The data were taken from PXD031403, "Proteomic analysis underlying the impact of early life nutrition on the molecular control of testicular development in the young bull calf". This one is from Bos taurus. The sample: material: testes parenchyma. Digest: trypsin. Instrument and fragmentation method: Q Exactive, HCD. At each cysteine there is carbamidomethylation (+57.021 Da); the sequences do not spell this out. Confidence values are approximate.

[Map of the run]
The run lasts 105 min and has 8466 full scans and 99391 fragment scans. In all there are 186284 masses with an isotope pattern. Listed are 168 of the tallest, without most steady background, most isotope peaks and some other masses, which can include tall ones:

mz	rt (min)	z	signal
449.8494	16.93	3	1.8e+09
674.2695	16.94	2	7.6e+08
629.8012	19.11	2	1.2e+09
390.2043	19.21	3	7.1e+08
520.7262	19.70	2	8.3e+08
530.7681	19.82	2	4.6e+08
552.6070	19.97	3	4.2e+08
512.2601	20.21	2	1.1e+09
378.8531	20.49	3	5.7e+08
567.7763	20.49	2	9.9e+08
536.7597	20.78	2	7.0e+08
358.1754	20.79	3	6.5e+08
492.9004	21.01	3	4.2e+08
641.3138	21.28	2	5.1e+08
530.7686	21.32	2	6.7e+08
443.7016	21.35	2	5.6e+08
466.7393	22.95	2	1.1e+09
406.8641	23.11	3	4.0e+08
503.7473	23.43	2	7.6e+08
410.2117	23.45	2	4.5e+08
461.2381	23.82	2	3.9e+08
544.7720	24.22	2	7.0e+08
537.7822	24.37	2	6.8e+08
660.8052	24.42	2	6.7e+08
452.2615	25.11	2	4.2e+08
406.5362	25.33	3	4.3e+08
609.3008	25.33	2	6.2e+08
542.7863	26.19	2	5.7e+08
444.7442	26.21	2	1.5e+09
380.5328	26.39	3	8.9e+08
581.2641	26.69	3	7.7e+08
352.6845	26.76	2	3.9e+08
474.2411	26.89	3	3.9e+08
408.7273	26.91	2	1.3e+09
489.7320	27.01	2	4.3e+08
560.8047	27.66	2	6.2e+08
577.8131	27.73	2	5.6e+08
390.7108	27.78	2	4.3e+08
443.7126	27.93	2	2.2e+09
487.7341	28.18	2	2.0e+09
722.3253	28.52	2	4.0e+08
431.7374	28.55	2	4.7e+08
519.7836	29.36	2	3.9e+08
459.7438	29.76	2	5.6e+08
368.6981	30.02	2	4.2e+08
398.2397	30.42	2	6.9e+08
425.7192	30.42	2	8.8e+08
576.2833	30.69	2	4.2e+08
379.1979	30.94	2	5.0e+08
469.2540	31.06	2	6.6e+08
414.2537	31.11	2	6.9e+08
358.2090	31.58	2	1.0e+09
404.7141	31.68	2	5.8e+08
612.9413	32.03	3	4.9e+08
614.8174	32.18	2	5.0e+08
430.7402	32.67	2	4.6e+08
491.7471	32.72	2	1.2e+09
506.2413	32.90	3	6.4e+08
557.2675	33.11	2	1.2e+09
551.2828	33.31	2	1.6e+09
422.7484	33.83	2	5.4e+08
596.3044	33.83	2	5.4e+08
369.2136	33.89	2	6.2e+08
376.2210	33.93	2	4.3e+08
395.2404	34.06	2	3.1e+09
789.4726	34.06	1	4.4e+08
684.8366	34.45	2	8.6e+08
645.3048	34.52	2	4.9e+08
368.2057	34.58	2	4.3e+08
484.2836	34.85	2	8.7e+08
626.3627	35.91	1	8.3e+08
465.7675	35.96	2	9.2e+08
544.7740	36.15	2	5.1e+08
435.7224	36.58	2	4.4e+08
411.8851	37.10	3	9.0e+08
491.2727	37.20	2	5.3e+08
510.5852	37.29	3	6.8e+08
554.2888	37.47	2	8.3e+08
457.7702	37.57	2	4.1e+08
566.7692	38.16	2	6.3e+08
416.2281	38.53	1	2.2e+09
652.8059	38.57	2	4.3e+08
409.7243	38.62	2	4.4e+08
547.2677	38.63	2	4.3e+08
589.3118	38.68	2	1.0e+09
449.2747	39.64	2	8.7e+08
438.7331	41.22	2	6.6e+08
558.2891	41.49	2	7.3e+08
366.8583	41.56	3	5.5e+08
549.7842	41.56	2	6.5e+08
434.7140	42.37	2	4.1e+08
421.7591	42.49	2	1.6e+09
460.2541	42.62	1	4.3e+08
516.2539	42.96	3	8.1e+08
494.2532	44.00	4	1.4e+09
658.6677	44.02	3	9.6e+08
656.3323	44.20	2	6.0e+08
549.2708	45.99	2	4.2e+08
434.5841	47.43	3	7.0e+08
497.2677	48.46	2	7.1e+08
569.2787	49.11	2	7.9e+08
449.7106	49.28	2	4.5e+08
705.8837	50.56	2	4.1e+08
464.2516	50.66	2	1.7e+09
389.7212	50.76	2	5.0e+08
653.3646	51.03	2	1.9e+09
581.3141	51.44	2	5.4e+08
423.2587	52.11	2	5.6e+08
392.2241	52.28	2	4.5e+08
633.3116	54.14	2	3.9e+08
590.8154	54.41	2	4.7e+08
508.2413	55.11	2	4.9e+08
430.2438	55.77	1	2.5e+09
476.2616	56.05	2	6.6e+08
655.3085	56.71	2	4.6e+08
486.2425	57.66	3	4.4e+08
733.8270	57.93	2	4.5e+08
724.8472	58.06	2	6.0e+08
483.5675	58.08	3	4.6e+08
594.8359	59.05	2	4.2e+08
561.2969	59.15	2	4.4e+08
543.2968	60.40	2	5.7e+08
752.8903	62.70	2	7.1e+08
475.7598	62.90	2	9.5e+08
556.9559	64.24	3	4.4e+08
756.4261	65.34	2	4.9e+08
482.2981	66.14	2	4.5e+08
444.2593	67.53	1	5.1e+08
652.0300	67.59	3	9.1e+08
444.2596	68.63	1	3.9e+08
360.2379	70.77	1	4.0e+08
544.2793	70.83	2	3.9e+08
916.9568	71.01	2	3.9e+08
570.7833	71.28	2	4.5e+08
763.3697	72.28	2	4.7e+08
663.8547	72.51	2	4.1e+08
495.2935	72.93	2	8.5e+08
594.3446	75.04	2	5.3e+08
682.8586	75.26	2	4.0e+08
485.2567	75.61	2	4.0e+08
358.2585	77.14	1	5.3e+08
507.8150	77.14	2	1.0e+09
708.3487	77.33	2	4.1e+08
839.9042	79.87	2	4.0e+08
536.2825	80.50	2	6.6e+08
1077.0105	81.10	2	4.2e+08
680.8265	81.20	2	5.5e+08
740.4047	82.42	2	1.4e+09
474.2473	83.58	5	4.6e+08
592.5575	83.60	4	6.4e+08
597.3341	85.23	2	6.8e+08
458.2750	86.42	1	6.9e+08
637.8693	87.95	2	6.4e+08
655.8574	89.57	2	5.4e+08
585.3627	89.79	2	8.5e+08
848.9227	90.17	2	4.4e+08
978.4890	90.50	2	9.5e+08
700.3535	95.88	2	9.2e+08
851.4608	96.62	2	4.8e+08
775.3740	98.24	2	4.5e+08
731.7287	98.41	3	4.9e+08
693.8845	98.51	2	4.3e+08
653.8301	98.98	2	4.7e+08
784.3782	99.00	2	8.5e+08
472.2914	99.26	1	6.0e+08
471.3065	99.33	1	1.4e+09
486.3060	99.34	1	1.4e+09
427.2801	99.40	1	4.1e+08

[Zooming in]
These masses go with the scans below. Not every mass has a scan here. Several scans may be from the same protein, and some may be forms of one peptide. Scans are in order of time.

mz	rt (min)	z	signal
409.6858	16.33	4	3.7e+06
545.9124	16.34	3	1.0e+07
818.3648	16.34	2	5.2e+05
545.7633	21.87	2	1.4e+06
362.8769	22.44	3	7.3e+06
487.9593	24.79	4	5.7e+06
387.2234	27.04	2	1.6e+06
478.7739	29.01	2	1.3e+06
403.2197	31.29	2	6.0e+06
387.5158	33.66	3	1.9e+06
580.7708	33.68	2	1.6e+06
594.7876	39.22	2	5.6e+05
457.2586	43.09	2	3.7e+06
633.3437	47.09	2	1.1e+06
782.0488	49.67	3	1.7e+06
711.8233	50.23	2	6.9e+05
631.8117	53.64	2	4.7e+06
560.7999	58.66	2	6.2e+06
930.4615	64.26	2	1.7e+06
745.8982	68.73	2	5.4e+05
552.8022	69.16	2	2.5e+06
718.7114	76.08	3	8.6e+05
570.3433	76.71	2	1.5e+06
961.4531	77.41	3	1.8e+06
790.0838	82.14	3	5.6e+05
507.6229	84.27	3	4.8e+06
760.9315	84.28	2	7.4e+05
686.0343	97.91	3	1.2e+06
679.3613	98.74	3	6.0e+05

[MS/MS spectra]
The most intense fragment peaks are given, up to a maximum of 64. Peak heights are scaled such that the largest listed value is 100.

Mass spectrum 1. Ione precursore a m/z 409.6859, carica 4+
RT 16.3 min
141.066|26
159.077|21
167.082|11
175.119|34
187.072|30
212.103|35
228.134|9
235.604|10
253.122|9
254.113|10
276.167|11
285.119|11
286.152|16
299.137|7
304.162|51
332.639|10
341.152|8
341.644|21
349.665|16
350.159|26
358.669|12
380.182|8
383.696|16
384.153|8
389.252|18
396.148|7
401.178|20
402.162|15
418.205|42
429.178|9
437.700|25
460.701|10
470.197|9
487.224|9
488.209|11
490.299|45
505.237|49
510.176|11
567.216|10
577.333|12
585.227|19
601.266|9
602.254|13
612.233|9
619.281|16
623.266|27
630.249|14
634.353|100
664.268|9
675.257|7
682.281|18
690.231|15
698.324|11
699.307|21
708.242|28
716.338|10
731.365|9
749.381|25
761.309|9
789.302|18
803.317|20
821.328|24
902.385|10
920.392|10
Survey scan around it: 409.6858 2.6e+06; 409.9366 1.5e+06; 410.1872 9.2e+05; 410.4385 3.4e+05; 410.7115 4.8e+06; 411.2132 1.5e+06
Top candidate: SAENGSAPSTASADQSR - fairly high, 90%
From: E3 ubiquitin-protein ligase RNF126 (RNF126, Q0II22)
Annotated peaks: [(141.066, "b2-H2O"), (159.077, "b2"), (175.119, "y1"), (253.122, "y4++"), (358.669, "y7-H2O++"), (384.153, "b4-H2O"), (402.162, "b4"), (487.224, "y4-H2O"), (488.209, "y4-NH3"), (505.237, "y4"), (716.338, "y7-H2O"), (902.385, "b10")]

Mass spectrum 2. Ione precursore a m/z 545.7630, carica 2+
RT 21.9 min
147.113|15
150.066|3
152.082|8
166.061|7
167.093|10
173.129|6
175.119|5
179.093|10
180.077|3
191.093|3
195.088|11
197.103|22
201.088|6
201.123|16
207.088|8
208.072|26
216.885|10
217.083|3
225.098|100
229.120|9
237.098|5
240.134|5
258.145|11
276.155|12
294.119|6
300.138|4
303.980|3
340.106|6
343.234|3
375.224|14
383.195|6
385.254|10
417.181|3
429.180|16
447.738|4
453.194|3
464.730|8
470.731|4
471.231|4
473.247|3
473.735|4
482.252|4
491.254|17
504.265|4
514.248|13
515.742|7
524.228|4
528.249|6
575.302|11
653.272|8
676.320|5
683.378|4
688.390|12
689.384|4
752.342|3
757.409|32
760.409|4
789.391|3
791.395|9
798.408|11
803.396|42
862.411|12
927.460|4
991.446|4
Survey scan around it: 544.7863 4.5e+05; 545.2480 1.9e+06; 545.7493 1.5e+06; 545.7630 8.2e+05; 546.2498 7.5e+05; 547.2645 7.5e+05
Top candidate: VEDNTM[+15.9949]PIR - fairly high, 90%
From: Heterochromatin protein 1-binding protein 3 (HP1BP3, Q08DU9)
Annotated peaks: [(175.119, "y1"), (201.123, "a2"), (229.120, "b2"), (385.254, "y3"), (798.408, "y7-CH4SO"), (862.411, "y7"), (927.460, "y8-CH4SO"), (991.446, "y8")]

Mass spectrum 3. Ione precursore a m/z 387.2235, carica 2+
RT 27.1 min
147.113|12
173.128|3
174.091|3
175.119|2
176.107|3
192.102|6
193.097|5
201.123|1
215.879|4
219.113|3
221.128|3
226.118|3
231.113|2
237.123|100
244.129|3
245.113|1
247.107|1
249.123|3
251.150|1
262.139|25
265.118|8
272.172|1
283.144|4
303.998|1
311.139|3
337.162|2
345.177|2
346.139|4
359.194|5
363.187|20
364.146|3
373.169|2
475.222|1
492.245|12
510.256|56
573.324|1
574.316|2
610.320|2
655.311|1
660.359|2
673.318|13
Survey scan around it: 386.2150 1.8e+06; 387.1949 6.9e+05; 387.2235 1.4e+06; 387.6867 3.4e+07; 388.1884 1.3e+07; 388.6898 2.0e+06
Top candidate: LSTLPDK - fairly high, 90%; alternatively SITLPDK - very low, 5%
From: Unconventional prefoldin RPB5 interactor (URI1, Q3B7M7)
Annotated peaks (best match): [(147.113, "y1"), (173.128, "a2"), (201.123, "b2"), (244.129, "y2-H2O"), (245.113, "y2-NH3"), (262.139, "y2"), (359.194, "y3"), (573.324, "y5"), (660.359, "y6")]

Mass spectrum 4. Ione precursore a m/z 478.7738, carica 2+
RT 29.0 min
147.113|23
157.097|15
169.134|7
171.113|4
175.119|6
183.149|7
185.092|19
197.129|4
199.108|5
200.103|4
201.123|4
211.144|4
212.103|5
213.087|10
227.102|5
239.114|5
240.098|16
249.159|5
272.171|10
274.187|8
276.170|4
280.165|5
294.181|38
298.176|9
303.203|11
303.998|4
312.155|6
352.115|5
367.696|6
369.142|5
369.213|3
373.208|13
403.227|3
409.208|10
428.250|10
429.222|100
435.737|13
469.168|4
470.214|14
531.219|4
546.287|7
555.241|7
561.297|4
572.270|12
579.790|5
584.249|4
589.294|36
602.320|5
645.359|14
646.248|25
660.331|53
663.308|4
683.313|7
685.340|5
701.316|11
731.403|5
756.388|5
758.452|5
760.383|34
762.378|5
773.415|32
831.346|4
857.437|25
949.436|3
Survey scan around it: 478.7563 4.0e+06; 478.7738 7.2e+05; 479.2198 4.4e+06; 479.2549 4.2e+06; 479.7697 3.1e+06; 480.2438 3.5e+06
Top candidate: TPAQIVAEK - fairly high, 90%
From: Glutamyl-tRNA(Gln) amidotransferase subunit B, mitochondrial (GATB, A0AAA9SYS8)
Annotated peaks: [(147.113, "y1"), (171.113, "a2"), (199.108, "b2"), (428.250, "y8++"), (758.452, "y7")]
Looks chimeric with: SPLAGEEVR (2+, m/z 479.25): y1 175.119, b2 185.092, y2 274.187, b3 298.176, b4 369.213, y3 403.227, y5 589.294, y6 660.331, y7 773.415

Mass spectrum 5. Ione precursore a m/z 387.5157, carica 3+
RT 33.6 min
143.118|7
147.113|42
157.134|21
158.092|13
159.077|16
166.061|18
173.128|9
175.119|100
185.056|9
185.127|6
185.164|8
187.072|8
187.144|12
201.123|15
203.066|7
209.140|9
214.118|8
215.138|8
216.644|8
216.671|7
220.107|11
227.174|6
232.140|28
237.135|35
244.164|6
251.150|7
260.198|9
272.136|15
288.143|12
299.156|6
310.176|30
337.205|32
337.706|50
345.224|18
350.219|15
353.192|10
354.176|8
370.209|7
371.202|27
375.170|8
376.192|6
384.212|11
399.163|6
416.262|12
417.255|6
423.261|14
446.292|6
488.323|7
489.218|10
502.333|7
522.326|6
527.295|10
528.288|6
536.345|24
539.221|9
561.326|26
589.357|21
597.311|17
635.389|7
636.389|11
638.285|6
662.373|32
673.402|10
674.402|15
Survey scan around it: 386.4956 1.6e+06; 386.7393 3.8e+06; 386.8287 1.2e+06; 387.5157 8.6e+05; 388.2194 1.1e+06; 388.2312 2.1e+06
Top candidate: DDYGLGEHVR - fairly high, 90%
From: E3 ubiquitin-protein ligase RNF126 (RNF126, Q0II22)
Annotated peaks: [(158.092, "y1-NH3"), (175.119, "y1"), (203.066, "a2"), (299.156, "y5++"), (384.212, "y7++"), (597.311, "y5")]

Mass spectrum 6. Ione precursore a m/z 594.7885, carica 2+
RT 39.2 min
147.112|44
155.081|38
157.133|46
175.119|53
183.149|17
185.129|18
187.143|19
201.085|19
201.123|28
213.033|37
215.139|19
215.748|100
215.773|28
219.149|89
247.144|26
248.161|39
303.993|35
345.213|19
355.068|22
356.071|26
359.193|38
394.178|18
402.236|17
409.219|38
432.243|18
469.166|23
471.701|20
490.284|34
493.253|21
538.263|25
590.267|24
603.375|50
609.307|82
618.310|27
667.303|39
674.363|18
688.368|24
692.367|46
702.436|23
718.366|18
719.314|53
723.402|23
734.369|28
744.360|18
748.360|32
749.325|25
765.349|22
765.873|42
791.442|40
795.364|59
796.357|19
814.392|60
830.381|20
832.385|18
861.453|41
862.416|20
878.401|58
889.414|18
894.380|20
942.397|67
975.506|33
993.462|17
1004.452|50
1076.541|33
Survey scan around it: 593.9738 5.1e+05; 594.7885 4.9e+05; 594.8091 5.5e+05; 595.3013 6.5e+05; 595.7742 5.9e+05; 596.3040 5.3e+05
Top candidate: ALDGIECASPR - high, 99%
From: TM2 domain-containing protein 2 (TM2D2, Q2TA35)
Annotated peaks: [(157.133, "a2"), (175.119, "y1"), (185.129, "b2"), (590.267, "y5"), (719.314, "y6"), (814.392, "y7-H2O"), (830.381, "b8"), (832.385, "y7"), (889.414, "y8"), (1004.452, "y9")]
Looks chimeric with: ISQLTNMGPTK (2+, m/z 595.32): y1 147.112, b2 201.123, y2 248.161, y3 345.213, y4 402.236, y7 748.360, y8 861.453, y10 1076.541

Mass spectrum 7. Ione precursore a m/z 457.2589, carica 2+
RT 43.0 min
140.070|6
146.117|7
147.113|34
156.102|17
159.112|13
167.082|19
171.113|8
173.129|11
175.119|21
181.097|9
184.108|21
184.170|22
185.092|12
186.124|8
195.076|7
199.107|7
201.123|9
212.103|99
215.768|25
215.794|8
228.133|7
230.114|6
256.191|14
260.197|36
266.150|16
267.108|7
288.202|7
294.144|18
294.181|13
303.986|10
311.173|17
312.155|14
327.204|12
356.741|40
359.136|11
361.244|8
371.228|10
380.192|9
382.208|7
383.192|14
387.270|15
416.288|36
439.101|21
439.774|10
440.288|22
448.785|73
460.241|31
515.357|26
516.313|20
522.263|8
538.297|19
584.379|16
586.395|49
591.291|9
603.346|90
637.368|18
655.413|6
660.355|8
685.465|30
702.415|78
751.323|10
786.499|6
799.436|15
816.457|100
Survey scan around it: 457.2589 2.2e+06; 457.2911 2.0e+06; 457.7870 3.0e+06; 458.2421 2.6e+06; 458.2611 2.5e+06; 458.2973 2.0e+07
Top candidate: PNVSEVLR - high, 99%
From: Alpha-ketoglutarate dehydrogenase component 4 (KGD4, P82908)
Annotated peaks: [(175.119, "y1"), (184.108, "a2"), (195.076, "b2-NH3"), (212.103, "b2"), (288.202, "y2"), (294.144, "b3-NH3"), (311.173, "b3"), (380.192, "b4-H2O"), (387.270, "y3"), (516.313, "y4"), (603.346, "y5"), (702.415, "y6"), (799.436, "y7-NH3"), (816.457, "y7")]

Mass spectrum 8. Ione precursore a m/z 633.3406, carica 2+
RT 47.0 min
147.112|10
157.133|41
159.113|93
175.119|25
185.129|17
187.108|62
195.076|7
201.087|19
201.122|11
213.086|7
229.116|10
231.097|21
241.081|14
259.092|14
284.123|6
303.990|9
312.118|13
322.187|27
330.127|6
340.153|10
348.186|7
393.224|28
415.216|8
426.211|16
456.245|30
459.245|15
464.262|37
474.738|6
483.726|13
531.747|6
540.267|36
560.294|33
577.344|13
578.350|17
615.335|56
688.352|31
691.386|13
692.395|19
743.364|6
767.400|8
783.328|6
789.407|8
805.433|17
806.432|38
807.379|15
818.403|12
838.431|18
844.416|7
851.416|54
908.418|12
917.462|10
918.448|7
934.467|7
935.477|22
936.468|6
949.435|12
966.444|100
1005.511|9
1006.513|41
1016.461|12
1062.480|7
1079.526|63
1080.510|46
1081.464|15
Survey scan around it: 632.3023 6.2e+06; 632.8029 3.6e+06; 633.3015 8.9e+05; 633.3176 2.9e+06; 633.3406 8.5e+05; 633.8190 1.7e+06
Top candidate: ISVQAYETQVK - fairly high, 90%
From: N-fatty-acyl-amino acid synthase/hydrolase PM20D1 (PM20D1, Q2T9M7)
Annotated peaks: [(147.112, "y1"), (201.122, "b2"), (474.738, "y8-H2O++"), (767.400, "y6"), (838.431, "y7")]
Looks chimeric with: EEAENNLAAFR (2+, m/z 632.30): y1 175.119, b2 259.092, y2 322.187, b3 330.127, y3 393.224, y4 464.262, y5 577.344, y6 691.386, y7 805.433, y9 1005.511

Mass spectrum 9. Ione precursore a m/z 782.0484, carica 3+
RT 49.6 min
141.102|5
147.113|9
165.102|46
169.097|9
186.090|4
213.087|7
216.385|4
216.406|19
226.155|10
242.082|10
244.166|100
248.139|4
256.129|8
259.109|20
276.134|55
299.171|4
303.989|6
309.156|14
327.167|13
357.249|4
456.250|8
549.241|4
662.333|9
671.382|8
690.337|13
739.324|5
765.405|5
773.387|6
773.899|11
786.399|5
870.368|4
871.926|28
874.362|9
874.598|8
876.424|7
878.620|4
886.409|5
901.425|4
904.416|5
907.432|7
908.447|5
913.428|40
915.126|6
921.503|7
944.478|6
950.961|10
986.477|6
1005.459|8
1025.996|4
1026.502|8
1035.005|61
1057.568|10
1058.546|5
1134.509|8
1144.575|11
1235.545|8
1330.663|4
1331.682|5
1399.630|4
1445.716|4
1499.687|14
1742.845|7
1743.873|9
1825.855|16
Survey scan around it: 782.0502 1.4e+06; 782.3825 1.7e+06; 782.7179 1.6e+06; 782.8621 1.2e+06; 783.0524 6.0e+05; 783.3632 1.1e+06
Top candidate: FQPASAPAEDSVSGTLDSKPDPK - high, 99%
From: Cytoskeleton-associated protein 5 (CKAP5, A0AAA9T894)
Annotated peaks: [(141.102, "PA-CO internal"), (147.113, "y1"), (169.097, "PA internal"), (213.087, "PD internal"), (226.155, "y2-H2O"), (244.166, "y2"), (248.139, "a2"), (256.129, "PAS internal"), (259.109, "b2-NH3"), (276.134, "b2"), (327.167, "PASA internal"), (456.250, "y4"), (690.337, "y21+++"), (786.399, "y7"), (871.926, "y17++"), (950.961, "y19++"), (986.477, "y20++"), (1025.996, "y21-H2O++"), (1026.502, "y21-NH3++"), (1035.005, "y21++"), (1144.575, "y11"), (1445.716, "y14"), (1742.845, "y17")]

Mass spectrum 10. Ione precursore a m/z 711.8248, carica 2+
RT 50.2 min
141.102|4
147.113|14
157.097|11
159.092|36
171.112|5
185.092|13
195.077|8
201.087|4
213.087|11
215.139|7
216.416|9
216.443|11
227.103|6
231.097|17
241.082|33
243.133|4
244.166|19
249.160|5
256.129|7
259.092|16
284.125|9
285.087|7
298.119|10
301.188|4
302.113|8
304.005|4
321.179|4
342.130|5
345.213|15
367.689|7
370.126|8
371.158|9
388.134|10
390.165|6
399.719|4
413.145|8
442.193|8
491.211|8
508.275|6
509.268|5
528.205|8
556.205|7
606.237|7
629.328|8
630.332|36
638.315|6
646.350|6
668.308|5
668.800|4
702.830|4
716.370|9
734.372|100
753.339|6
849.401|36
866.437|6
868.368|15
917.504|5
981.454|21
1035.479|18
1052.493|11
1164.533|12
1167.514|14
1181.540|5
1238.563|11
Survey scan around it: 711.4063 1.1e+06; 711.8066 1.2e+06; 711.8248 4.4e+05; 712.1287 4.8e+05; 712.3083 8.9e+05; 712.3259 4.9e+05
Top candidate: SPADALDDENTFK - high, 99%
From: Double-strand break repair protein (MRE11, A0AAA9TNG2)
Annotated peaks: [(147.113, "y1"), (157.097, "a2"), (185.092, "b2"), (256.129, "b3"), (284.125, "PAD internal"), (371.158, "b4"), (442.193, "b5"), (509.268, "y4"), (638.315, "y5"), (668.308, "y12++"), (753.339, "y6"), (868.368, "y7"), (981.454, "y8"), (1052.493, "y9"), (1167.514, "y10"), (1238.563, "y11")]
Looks chimeric with: EEEWDPEYTPK (2+, m/z 711.81): y2 244.166, b2 259.092, y3 345.213, b3 388.134, y4 508.275, y6 734.372, y7 849.401, y8 1035.479

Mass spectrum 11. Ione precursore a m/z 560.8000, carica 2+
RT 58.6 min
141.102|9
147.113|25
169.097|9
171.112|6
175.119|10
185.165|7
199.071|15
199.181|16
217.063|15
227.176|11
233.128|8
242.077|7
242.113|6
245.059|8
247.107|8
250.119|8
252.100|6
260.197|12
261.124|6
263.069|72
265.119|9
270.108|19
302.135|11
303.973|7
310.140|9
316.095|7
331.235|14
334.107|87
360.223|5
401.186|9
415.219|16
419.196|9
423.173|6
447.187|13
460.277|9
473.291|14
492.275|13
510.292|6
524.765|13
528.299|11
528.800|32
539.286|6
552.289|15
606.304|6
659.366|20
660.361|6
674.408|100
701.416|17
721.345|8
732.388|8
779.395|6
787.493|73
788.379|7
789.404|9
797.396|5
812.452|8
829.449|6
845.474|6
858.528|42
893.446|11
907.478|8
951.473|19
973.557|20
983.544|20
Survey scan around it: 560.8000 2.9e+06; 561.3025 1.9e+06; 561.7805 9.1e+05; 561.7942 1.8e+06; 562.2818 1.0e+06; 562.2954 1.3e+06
Top candidate: M[+15.9949]DAILTEAIK - high, 99%
From: Heterochromatin protein 1-binding protein 3 (HP1BP3, Q08DU9)
Annotated peaks: [(147.113, "y1"), (199.071, "b2-CH4SO"), (199.181, "IL-CO internal"), (227.176, "IL internal"), (245.059, "b2-H2O"), (260.197, "y2"), (263.069, "b2"), (270.108, "b3-CH4SO"), (302.135, "TEA internal"), (316.095, "b3-H2O"), (331.235, "y3"), (334.107, "b3"), (415.219, "LTEA internal"), (419.196, "a4"), (447.187, "b4"), (460.277, "y4"), (528.800, "precursor-CH4SO++"), (552.289, "precursor-NH3++"), (674.408, "y6"), (787.493, "y7"), (858.528, "y8"), (973.557, "y9")]

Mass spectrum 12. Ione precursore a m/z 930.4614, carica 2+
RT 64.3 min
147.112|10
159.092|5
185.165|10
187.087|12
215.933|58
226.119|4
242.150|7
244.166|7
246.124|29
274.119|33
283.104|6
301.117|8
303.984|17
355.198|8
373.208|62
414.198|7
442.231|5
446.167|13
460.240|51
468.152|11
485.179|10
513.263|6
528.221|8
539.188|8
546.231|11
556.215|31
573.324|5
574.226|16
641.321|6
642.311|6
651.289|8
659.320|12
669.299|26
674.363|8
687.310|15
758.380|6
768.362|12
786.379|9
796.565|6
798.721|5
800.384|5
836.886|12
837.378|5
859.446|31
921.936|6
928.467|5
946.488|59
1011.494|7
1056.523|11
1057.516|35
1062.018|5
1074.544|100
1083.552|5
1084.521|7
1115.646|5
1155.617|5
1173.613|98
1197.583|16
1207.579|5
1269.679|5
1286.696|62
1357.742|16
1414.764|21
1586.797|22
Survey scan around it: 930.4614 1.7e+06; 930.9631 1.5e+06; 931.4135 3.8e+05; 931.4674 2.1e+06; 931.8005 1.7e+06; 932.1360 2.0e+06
Top candidate: SWGDGALVQSGQTLSPEK - high, 99%
From: Ferritin (LOC107132075, A0ABI0NQL6)
Annotated peaks: [(147.112, "y1"), (159.092, "Imm-W"), (242.150, "GAL internal"), (246.124, "a2"), (274.119, "b2"), (355.198, "y3-H2O"), (373.208, "y3"), (442.231, "y4-H2O"), (446.167, "b4"), (460.240, "y4"), (485.179, "b5-H2O"), (546.231, "a6"), (556.215, "b6-H2O"), (573.324, "y5"), (574.226, "b6"), (669.299, "b7-H2O"), (687.310, "b7"), (758.380, "a8"), (768.362, "b8-H2O"), (786.379, "b8"), (859.446, "y8"), (928.467, "y9-H2O"), (946.488, "y9"), (1056.523, "y10-H2O"), (1057.516, "y10-NH3"), (1074.544, "y10"), (1173.613, "y11"), (1269.679, "y12-NH3"), (1286.696, "y12"), (1357.742, "y13"), (1414.764, "y14"), (1586.797, "y16")]

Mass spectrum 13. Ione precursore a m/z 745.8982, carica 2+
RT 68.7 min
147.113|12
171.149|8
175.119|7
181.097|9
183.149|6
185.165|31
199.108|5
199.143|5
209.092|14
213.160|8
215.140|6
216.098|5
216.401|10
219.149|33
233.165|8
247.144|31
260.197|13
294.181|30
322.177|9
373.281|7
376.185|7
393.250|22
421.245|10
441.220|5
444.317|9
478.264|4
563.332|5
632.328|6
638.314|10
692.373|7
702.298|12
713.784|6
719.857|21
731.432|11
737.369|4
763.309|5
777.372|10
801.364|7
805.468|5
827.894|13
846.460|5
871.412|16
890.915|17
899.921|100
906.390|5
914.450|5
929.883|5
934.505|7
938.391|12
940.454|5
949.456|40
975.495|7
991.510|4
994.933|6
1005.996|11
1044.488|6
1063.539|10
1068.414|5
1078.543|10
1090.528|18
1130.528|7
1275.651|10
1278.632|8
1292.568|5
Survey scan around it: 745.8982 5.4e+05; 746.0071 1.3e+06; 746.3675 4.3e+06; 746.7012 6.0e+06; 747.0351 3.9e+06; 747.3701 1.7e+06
Top candidate: LVSQEEIEFIQR - fairly high, 90%
From: Alpha-ketoglutarate dehydrogenase component 4 (KGD4, P82908)
Annotated peaks: [(175.119, "y1"), (185.165, "a2"), (213.160, "b2"), (563.332, "y4"), (692.373, "y5"), (805.468, "y6"), (934.505, "y7"), (1063.539, "y8"), (1278.632, "y10")]
Looks chimeric with: EPIVGSTDYGKDEDSAEALLK (3+, m/z 746.37): y1 147.113, y2 260.197, y3 373.281, y4 444.317, y7 731.432, y8 846.460, y9 975.495, y10 1090.528, y12 1275.651

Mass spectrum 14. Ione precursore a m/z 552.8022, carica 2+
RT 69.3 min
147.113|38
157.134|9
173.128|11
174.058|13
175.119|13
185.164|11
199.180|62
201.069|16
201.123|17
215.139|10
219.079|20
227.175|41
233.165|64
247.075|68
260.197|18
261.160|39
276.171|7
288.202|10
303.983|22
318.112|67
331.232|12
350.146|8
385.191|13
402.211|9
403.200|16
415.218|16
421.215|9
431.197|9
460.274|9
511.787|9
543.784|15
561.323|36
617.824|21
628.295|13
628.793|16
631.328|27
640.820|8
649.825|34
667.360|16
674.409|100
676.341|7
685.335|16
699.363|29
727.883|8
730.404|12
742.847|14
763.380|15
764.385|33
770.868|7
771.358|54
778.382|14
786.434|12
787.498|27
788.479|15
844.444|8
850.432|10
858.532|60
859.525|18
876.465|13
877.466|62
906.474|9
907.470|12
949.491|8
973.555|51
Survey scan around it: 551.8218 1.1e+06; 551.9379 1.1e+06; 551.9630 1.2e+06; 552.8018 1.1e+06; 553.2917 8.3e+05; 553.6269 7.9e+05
Relative to scan 11, the neutral mass is about 16.00 Da lighter. The peaks in common include that scan's y1, y2, y3, y4, y6, y7, y8 and y9. Moved by the same mass: scan 11's b2 to 247.075, b3 to 318.112, b4 to 431.197.
Top candidate: MDAILTEAIK - high, 99%
From: Heterochromatin protein 1-binding protein 3 (HP1BP3, Q08DU9)
Annotated peaks: [(147.113, "y1"), (219.079, "a2"), (247.075, "b2"), (260.197, "y2"), (318.112, "b3"), (331.232, "y3"), (403.200, "a4"), (415.218, "LTEA internal"), (431.197, "b4"), (460.274, "y4"), (561.323, "y5"), (674.409, "y6"), (787.498, "y7"), (858.532, "y8"), (973.555, "y9")]

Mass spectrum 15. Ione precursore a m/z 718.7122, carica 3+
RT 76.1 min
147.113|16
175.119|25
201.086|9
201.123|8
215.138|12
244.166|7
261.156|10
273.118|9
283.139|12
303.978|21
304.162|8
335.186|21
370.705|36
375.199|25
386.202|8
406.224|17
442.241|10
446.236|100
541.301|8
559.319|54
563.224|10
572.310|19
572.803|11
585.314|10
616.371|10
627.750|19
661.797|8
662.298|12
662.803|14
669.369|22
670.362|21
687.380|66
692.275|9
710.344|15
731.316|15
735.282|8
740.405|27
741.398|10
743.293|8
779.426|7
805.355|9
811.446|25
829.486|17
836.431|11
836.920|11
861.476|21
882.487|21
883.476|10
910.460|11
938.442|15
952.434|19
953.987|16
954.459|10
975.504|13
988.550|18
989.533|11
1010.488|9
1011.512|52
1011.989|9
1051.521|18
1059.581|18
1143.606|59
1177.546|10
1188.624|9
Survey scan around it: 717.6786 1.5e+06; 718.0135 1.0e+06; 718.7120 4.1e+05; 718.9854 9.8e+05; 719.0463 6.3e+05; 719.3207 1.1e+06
Top candidate: RGDLVQAAAEPANPFVLEEK - high, 99%
From: Apoptosis and caspase activation inhibitor (AVEN, E1BMD5)
Annotated peaks: [(147.113, "y1"), (283.139, "PAN internal"), (335.186, "b6++"), (370.705, "b7++"), (406.224, "b8++"), (442.241, "b4"), (541.301, "b5"), (572.310, "y10++"), (669.369, "b6"), (740.405, "b7"), (811.446, "b8"), (861.476, "y7"), (882.487, "b9"), (975.504, "y8"), (1011.512, "b10"), (1143.606, "y10")]

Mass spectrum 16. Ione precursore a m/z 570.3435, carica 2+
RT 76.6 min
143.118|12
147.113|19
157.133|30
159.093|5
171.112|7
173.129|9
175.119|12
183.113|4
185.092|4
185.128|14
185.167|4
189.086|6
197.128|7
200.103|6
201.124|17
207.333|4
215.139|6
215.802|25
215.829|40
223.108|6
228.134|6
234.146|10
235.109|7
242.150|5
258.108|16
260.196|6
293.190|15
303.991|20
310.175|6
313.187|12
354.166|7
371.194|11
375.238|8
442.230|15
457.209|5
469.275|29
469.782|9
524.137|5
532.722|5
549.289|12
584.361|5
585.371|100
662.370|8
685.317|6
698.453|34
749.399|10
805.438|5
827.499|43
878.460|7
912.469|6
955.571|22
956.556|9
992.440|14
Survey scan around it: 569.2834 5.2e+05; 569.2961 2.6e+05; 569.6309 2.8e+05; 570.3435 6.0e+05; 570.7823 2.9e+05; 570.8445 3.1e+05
Top candidate: ALQELPLSLR - high, 99%
From: Apoptosis and caspase activation inhibitor (AVEN, E1BMD5)
Annotated peaks: [(157.133, "a2"), (173.129, "LS-CO internal"), (175.119, "y1"), (183.113, "LS-H2O internal"), (185.128, "b2"), (201.124, "LS internal"), (242.150, "LQ internal"), (258.108, "QE internal"), (293.190, "y5++"), (313.187, "b3"), (371.194, "LQE internal"), (375.238, "y3"), (442.230, "b4"), (469.275, "y8-H2O++"), (585.371, "y5"), (698.453, "y6"), (827.499, "y7")]
Looks chimeric with: VQNDIDIYSLTVDSK (3+, m/z 570.63): y1 147.113, b2 228.134, y2 234.146, y5 549.289, y6 662.370, b6 685.317, y7 749.399, y8 912.469

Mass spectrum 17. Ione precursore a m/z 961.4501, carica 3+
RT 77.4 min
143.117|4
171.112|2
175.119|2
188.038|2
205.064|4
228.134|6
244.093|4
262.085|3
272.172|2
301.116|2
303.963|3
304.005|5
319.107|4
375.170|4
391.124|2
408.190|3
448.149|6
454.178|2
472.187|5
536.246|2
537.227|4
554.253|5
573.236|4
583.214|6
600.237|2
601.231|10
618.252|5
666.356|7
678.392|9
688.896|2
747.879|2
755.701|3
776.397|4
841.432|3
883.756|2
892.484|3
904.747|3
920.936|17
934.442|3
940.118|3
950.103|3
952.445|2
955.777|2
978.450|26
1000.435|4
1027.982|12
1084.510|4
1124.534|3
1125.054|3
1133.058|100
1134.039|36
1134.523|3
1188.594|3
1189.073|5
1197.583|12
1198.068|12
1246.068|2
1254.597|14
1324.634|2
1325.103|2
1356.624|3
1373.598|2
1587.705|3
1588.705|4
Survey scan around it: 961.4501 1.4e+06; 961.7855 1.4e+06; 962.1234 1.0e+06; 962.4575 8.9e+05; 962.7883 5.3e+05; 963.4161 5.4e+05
Top candidate: GIGM[+15.9949]NEPLVDCEGYPRADVDLYQVR - high, 99%
From: 26S proteasome non-ATPase regulatory subunit 9 (PSMD9, Q3SZ19)
Annotated peaks: [(143.117, "a2"), (171.112, "b2"), (175.119, "y1"), (205.064, "GM[+15.9949] internal"), (228.134, "b3"), (244.093, "NE internal"), (262.085, "M[+15.9949]N internal"), (319.107, "GM[+15.9949]N internal"), (375.170, "b4"), (448.149, "GM[+15.9949]NE internal"), (472.187, "b5-NH3"), (554.253, "b6-CH4SO"), (600.237, "b6-H2O"), (601.231, "b6-NH3"), (618.252, "b6"), (666.356, "y11++"), (678.392, "y5"), (747.879, "y12++"), (776.397, "y13++"), (892.484, "y7"), (904.747, "y23+++"), (920.936, "y15++"), (940.118, "precursor-CH4SO+++"), (955.777, "precursor-NH3+++"), (978.450, "y16++"), (1027.982, "y17++"), (1084.510, "y18++"), (1124.534, "y19-NH3++"), (1133.058, "y19++"), (1189.073, "y20-NH3++"), (1197.583, "y20++"), (1246.068, "y21-NH3++"), (1254.597, "y21++"), (1356.624, "y23++")]

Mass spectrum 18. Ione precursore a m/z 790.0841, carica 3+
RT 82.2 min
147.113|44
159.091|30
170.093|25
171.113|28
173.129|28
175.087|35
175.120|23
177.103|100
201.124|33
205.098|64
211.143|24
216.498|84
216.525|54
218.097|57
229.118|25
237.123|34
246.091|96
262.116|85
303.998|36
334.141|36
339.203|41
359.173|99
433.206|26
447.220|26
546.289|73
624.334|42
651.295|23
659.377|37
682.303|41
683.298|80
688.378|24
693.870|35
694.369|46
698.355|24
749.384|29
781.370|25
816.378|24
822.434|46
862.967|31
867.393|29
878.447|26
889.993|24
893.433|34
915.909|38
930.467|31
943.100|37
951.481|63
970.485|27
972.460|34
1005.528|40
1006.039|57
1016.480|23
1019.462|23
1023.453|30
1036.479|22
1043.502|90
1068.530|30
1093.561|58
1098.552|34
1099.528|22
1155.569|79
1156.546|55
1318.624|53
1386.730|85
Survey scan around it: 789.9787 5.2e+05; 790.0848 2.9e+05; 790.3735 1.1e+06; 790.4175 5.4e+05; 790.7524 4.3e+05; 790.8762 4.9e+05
Top candidate: NMLPSTPLQPPVPNLHEDIQK - fairly high, 90%
From: Protein transport protein Sec24A (SEC24A, A6QNT8)
Annotated peaks: [(147.113, "y1"), (218.097, "a2"), (246.091, "b2"), (339.203, "PLQ internal"), (359.173, "b3"), (624.334, "PSTPLQ internal"), (693.870, "y12++"), (694.369, "y12++ isotope"), (749.384, "y13-NH3++"), (862.967, "y15++"), (1005.528, "y18++"), (1006.039, "y18++ isotope"), (1093.561, "y9"), (1386.730, "y12")]

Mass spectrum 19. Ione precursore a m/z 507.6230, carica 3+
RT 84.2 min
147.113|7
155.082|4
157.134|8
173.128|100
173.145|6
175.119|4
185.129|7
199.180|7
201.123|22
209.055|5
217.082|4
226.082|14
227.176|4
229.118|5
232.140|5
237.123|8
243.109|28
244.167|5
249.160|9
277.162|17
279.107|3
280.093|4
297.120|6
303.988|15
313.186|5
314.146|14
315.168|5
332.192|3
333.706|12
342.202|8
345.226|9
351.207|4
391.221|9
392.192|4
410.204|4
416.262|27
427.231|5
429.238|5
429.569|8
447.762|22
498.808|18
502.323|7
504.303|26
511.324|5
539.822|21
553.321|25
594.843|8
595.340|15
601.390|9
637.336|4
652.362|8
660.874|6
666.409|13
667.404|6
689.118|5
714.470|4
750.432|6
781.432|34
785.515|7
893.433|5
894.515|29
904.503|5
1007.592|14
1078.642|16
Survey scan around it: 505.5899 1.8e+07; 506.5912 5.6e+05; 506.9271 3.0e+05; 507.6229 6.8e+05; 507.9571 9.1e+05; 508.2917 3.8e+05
Top candidate: SLNQALLDLHALGR - high, 99%
From: Ferritin (LOC107132075, A0ABI0NQL6)
Annotated peaks: [(157.134, "AL-CO internal"), (173.128, "a2"), (175.119, "y1"), (185.129, "AL internal"), (199.180, "LL-CO internal"), (201.123, "b2"), (227.176, "LL internal"), (229.118, "LD internal"), (232.140, "y2"), (243.109, "NQ internal"), (277.162, "y5++"), (313.186, "QAL internal"), (314.146, "NQA internal"), (315.168, "b3"), (333.706, "y6++"), (342.202, "LLD internal"), (345.226, "y3"), (391.221, "y7++"), (416.262, "y4"), (427.231, "LNQA internal"), (447.762, "y8++"), (504.303, "y9++"), (539.822, "y10++"), (553.321, "y5"), (594.843, "y11-H2O++"), (595.340, "y11-NH3++"), (652.362, "y12-NH3++"), (660.874, "y12++"), (666.409, "y6"), (781.432, "y7"), (894.515, "y8"), (1007.592, "y9"), (1078.642, "y10")]

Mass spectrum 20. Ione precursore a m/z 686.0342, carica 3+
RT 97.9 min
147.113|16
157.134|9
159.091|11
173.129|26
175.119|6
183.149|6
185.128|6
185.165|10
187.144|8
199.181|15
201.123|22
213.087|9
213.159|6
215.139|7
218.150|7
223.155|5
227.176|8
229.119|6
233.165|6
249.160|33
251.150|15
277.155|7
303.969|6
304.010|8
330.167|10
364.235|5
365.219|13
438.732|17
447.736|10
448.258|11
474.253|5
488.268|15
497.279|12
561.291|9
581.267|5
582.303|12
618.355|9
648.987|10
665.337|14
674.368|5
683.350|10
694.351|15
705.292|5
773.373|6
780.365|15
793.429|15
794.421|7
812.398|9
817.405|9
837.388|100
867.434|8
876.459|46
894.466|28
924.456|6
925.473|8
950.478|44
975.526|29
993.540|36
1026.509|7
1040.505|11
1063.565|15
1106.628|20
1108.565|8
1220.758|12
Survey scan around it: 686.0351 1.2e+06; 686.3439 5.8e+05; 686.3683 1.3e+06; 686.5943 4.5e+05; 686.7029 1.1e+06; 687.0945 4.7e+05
Top candidate: LVHTNEVTVLLGDNWFAK - high, 99%
From: Unconventional prefoldin RPB5 interactor (URI1, Q3B7M7)
Annotated peaks: [(147.113, "y1"), (159.091, "Imm-W"), (185.165, "a2"), (199.181, "LL-CO internal"), (201.123, "y2-NH3"), (213.159, "b2"), (218.150, "y2"), (227.176, "LL internal"), (229.119, "EV internal"), (330.167, "EVT internal"), (365.219, "y3"), (438.732, "b8-H2O++"), (447.736, "b8++"), (488.268, "b9-H2O++"), (497.279, "b9++"), (665.337, "y5"), (694.351, "b6"), (780.365, "y6"), (793.429, "b7"), (794.421, "y14-H2O++"), (837.388, "y7"), (876.459, "b8-H2O"), (894.466, "b8"), (950.478, "y8"), (975.526, "b9-H2O"), (993.540, "b9"), (1063.565, "y9"), (1106.628, "b10")]

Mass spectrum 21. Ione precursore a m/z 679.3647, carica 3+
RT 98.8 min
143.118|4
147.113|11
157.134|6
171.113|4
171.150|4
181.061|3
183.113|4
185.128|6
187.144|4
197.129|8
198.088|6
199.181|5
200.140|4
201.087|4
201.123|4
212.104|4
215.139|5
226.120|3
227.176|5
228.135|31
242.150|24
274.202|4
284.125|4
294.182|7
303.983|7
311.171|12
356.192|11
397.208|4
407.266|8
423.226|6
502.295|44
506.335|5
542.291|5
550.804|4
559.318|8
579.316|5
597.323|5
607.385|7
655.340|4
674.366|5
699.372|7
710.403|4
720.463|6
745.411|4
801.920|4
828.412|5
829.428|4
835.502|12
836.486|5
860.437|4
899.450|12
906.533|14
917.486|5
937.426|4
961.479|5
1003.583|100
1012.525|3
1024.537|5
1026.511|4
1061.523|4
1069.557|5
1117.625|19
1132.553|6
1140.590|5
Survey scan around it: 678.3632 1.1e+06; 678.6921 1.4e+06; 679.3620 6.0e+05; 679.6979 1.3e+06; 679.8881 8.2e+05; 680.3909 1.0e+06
Top candidate: ITSPQAGLQAGLAEYLFEK - fairly high, 90%
From: Ferritin (LOC107132075, A0ABI0NQL6)
Annotated peaks: [(147.113, "y1"), (187.144, "a2"), (197.129, "b2-H2O"), (215.139, "b2"), (423.226, "y3"), (655.340, "b7"), (699.372, "y5"), (828.412, "y6"), (899.450, "y7"), (1012.525, "y8"), (1024.537, "b11"), (1069.557, "y9"), (1140.590, "y10")]
Looks chimeric with: GALNPADITVLFK (2+, m/z 679.89): b3 242.150, y2 294.182, b4 356.192, y3 407.266, y4 506.335, y5 607.385, y6 720.463, y8 906.533, y9 1003.583, y10 1117.625

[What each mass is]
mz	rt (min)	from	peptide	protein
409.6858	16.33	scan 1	SAENGSAPSTASADQSR	RNF126
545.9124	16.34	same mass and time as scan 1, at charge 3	SAENGSAPSTASADQSR	RNF126
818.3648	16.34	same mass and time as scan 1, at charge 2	SAENGSAPSTASADQSR	RNF126
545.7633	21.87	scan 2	VEDNTM[+15.9949]PIR	HP1BP3
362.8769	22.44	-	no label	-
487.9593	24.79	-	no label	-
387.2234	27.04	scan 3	LSTLPDK	URI1
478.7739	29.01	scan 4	TPAQIVAEK	GATB
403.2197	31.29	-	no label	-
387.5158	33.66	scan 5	DDYGLGEHVR	RNF126
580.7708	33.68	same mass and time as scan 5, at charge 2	DDYGLGEHVR	RNF126
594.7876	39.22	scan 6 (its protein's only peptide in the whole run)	ALDGIECASPR	TM2D2 (rests on one peptide)
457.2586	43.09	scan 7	PNVSEVLR	KGD4
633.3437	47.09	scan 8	ISVQAYETQVK	PM20D1
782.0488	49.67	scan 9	FQPASAPAEDSVSGTLDSKPDPK	CKAP5
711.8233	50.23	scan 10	SPADALDDENTFK	MRE11
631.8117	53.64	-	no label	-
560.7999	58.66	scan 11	M[+15.9949]DAILTEAIK	HP1BP3
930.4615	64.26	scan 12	SWGDGALVQSGQTLSPEK	Ferritin (A0ABI0NQL6)
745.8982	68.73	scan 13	LVSQEEIEFIQR	KGD4
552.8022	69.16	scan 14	MDAILTEAIK	HP1BP3
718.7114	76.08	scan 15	RGDLVQAAAEPANPFVLEEK	AVEN
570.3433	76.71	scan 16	ALQELPLSLR	AVEN
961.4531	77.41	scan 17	GIGM[+15.9949]NEPLVDCEGYPRADVDLYQVR	PSMD9
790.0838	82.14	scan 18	NMLPSTPLQPPVPNLHEDIQK	SEC24A
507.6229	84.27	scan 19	SLNQALLDLHALGR	Ferritin (A0ABI0NQL6)
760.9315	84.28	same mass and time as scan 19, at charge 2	SLNQALLDLHALGR	Ferritin (A0ABI0NQL6)
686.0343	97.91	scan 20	LVHTNEVTVLLGDNWFAK	URI1
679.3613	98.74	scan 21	ITSPQAGLQAGLAEYLFEK	Ferritin (A0ABI0NQL6)

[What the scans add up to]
- Scans 1 and 5: 2 peptides of E3 ubiquitin-protein ligase RNF126 (RNF126, Q0II22). These scans cover residues 46-62 and 237-246 of its 313 residues.
- Scans 2, 11 and 14: 2 peptides of Heterochromatin protein 1-binding protein 3 (HP1BP3, Q08DU9). These scans cover residues 34-42 and 161-170 of its 555 residues.
- Scans 3 and 20: 2 peptides of Unconventional prefoldin RPB5 interactor (URI1, Q3B7M7). These scans cover residues 57-63 and 82-99 of its 524 residues.
- Scans 7 and 13: 2 peptides of Alpha-ketoglutarate dehydrogenase component 4 (KGD4, P82908). These scans cover residues 34-41 and 88-99 of its 103 residues.
- Scans 12, 19 and 21: 3 peptides of Ferritin (LOC107132075, A0ABI0NQL6). These scans cover residues 129-146, 163-176 and 212-230 of its 236 residues.
- Scans 15 and 16: 2 peptides of Apoptosis and caspase activation inhibitor (AVEN, E1BMD5). These scans cover residues 179-188 and 309-328 of its 355 residues.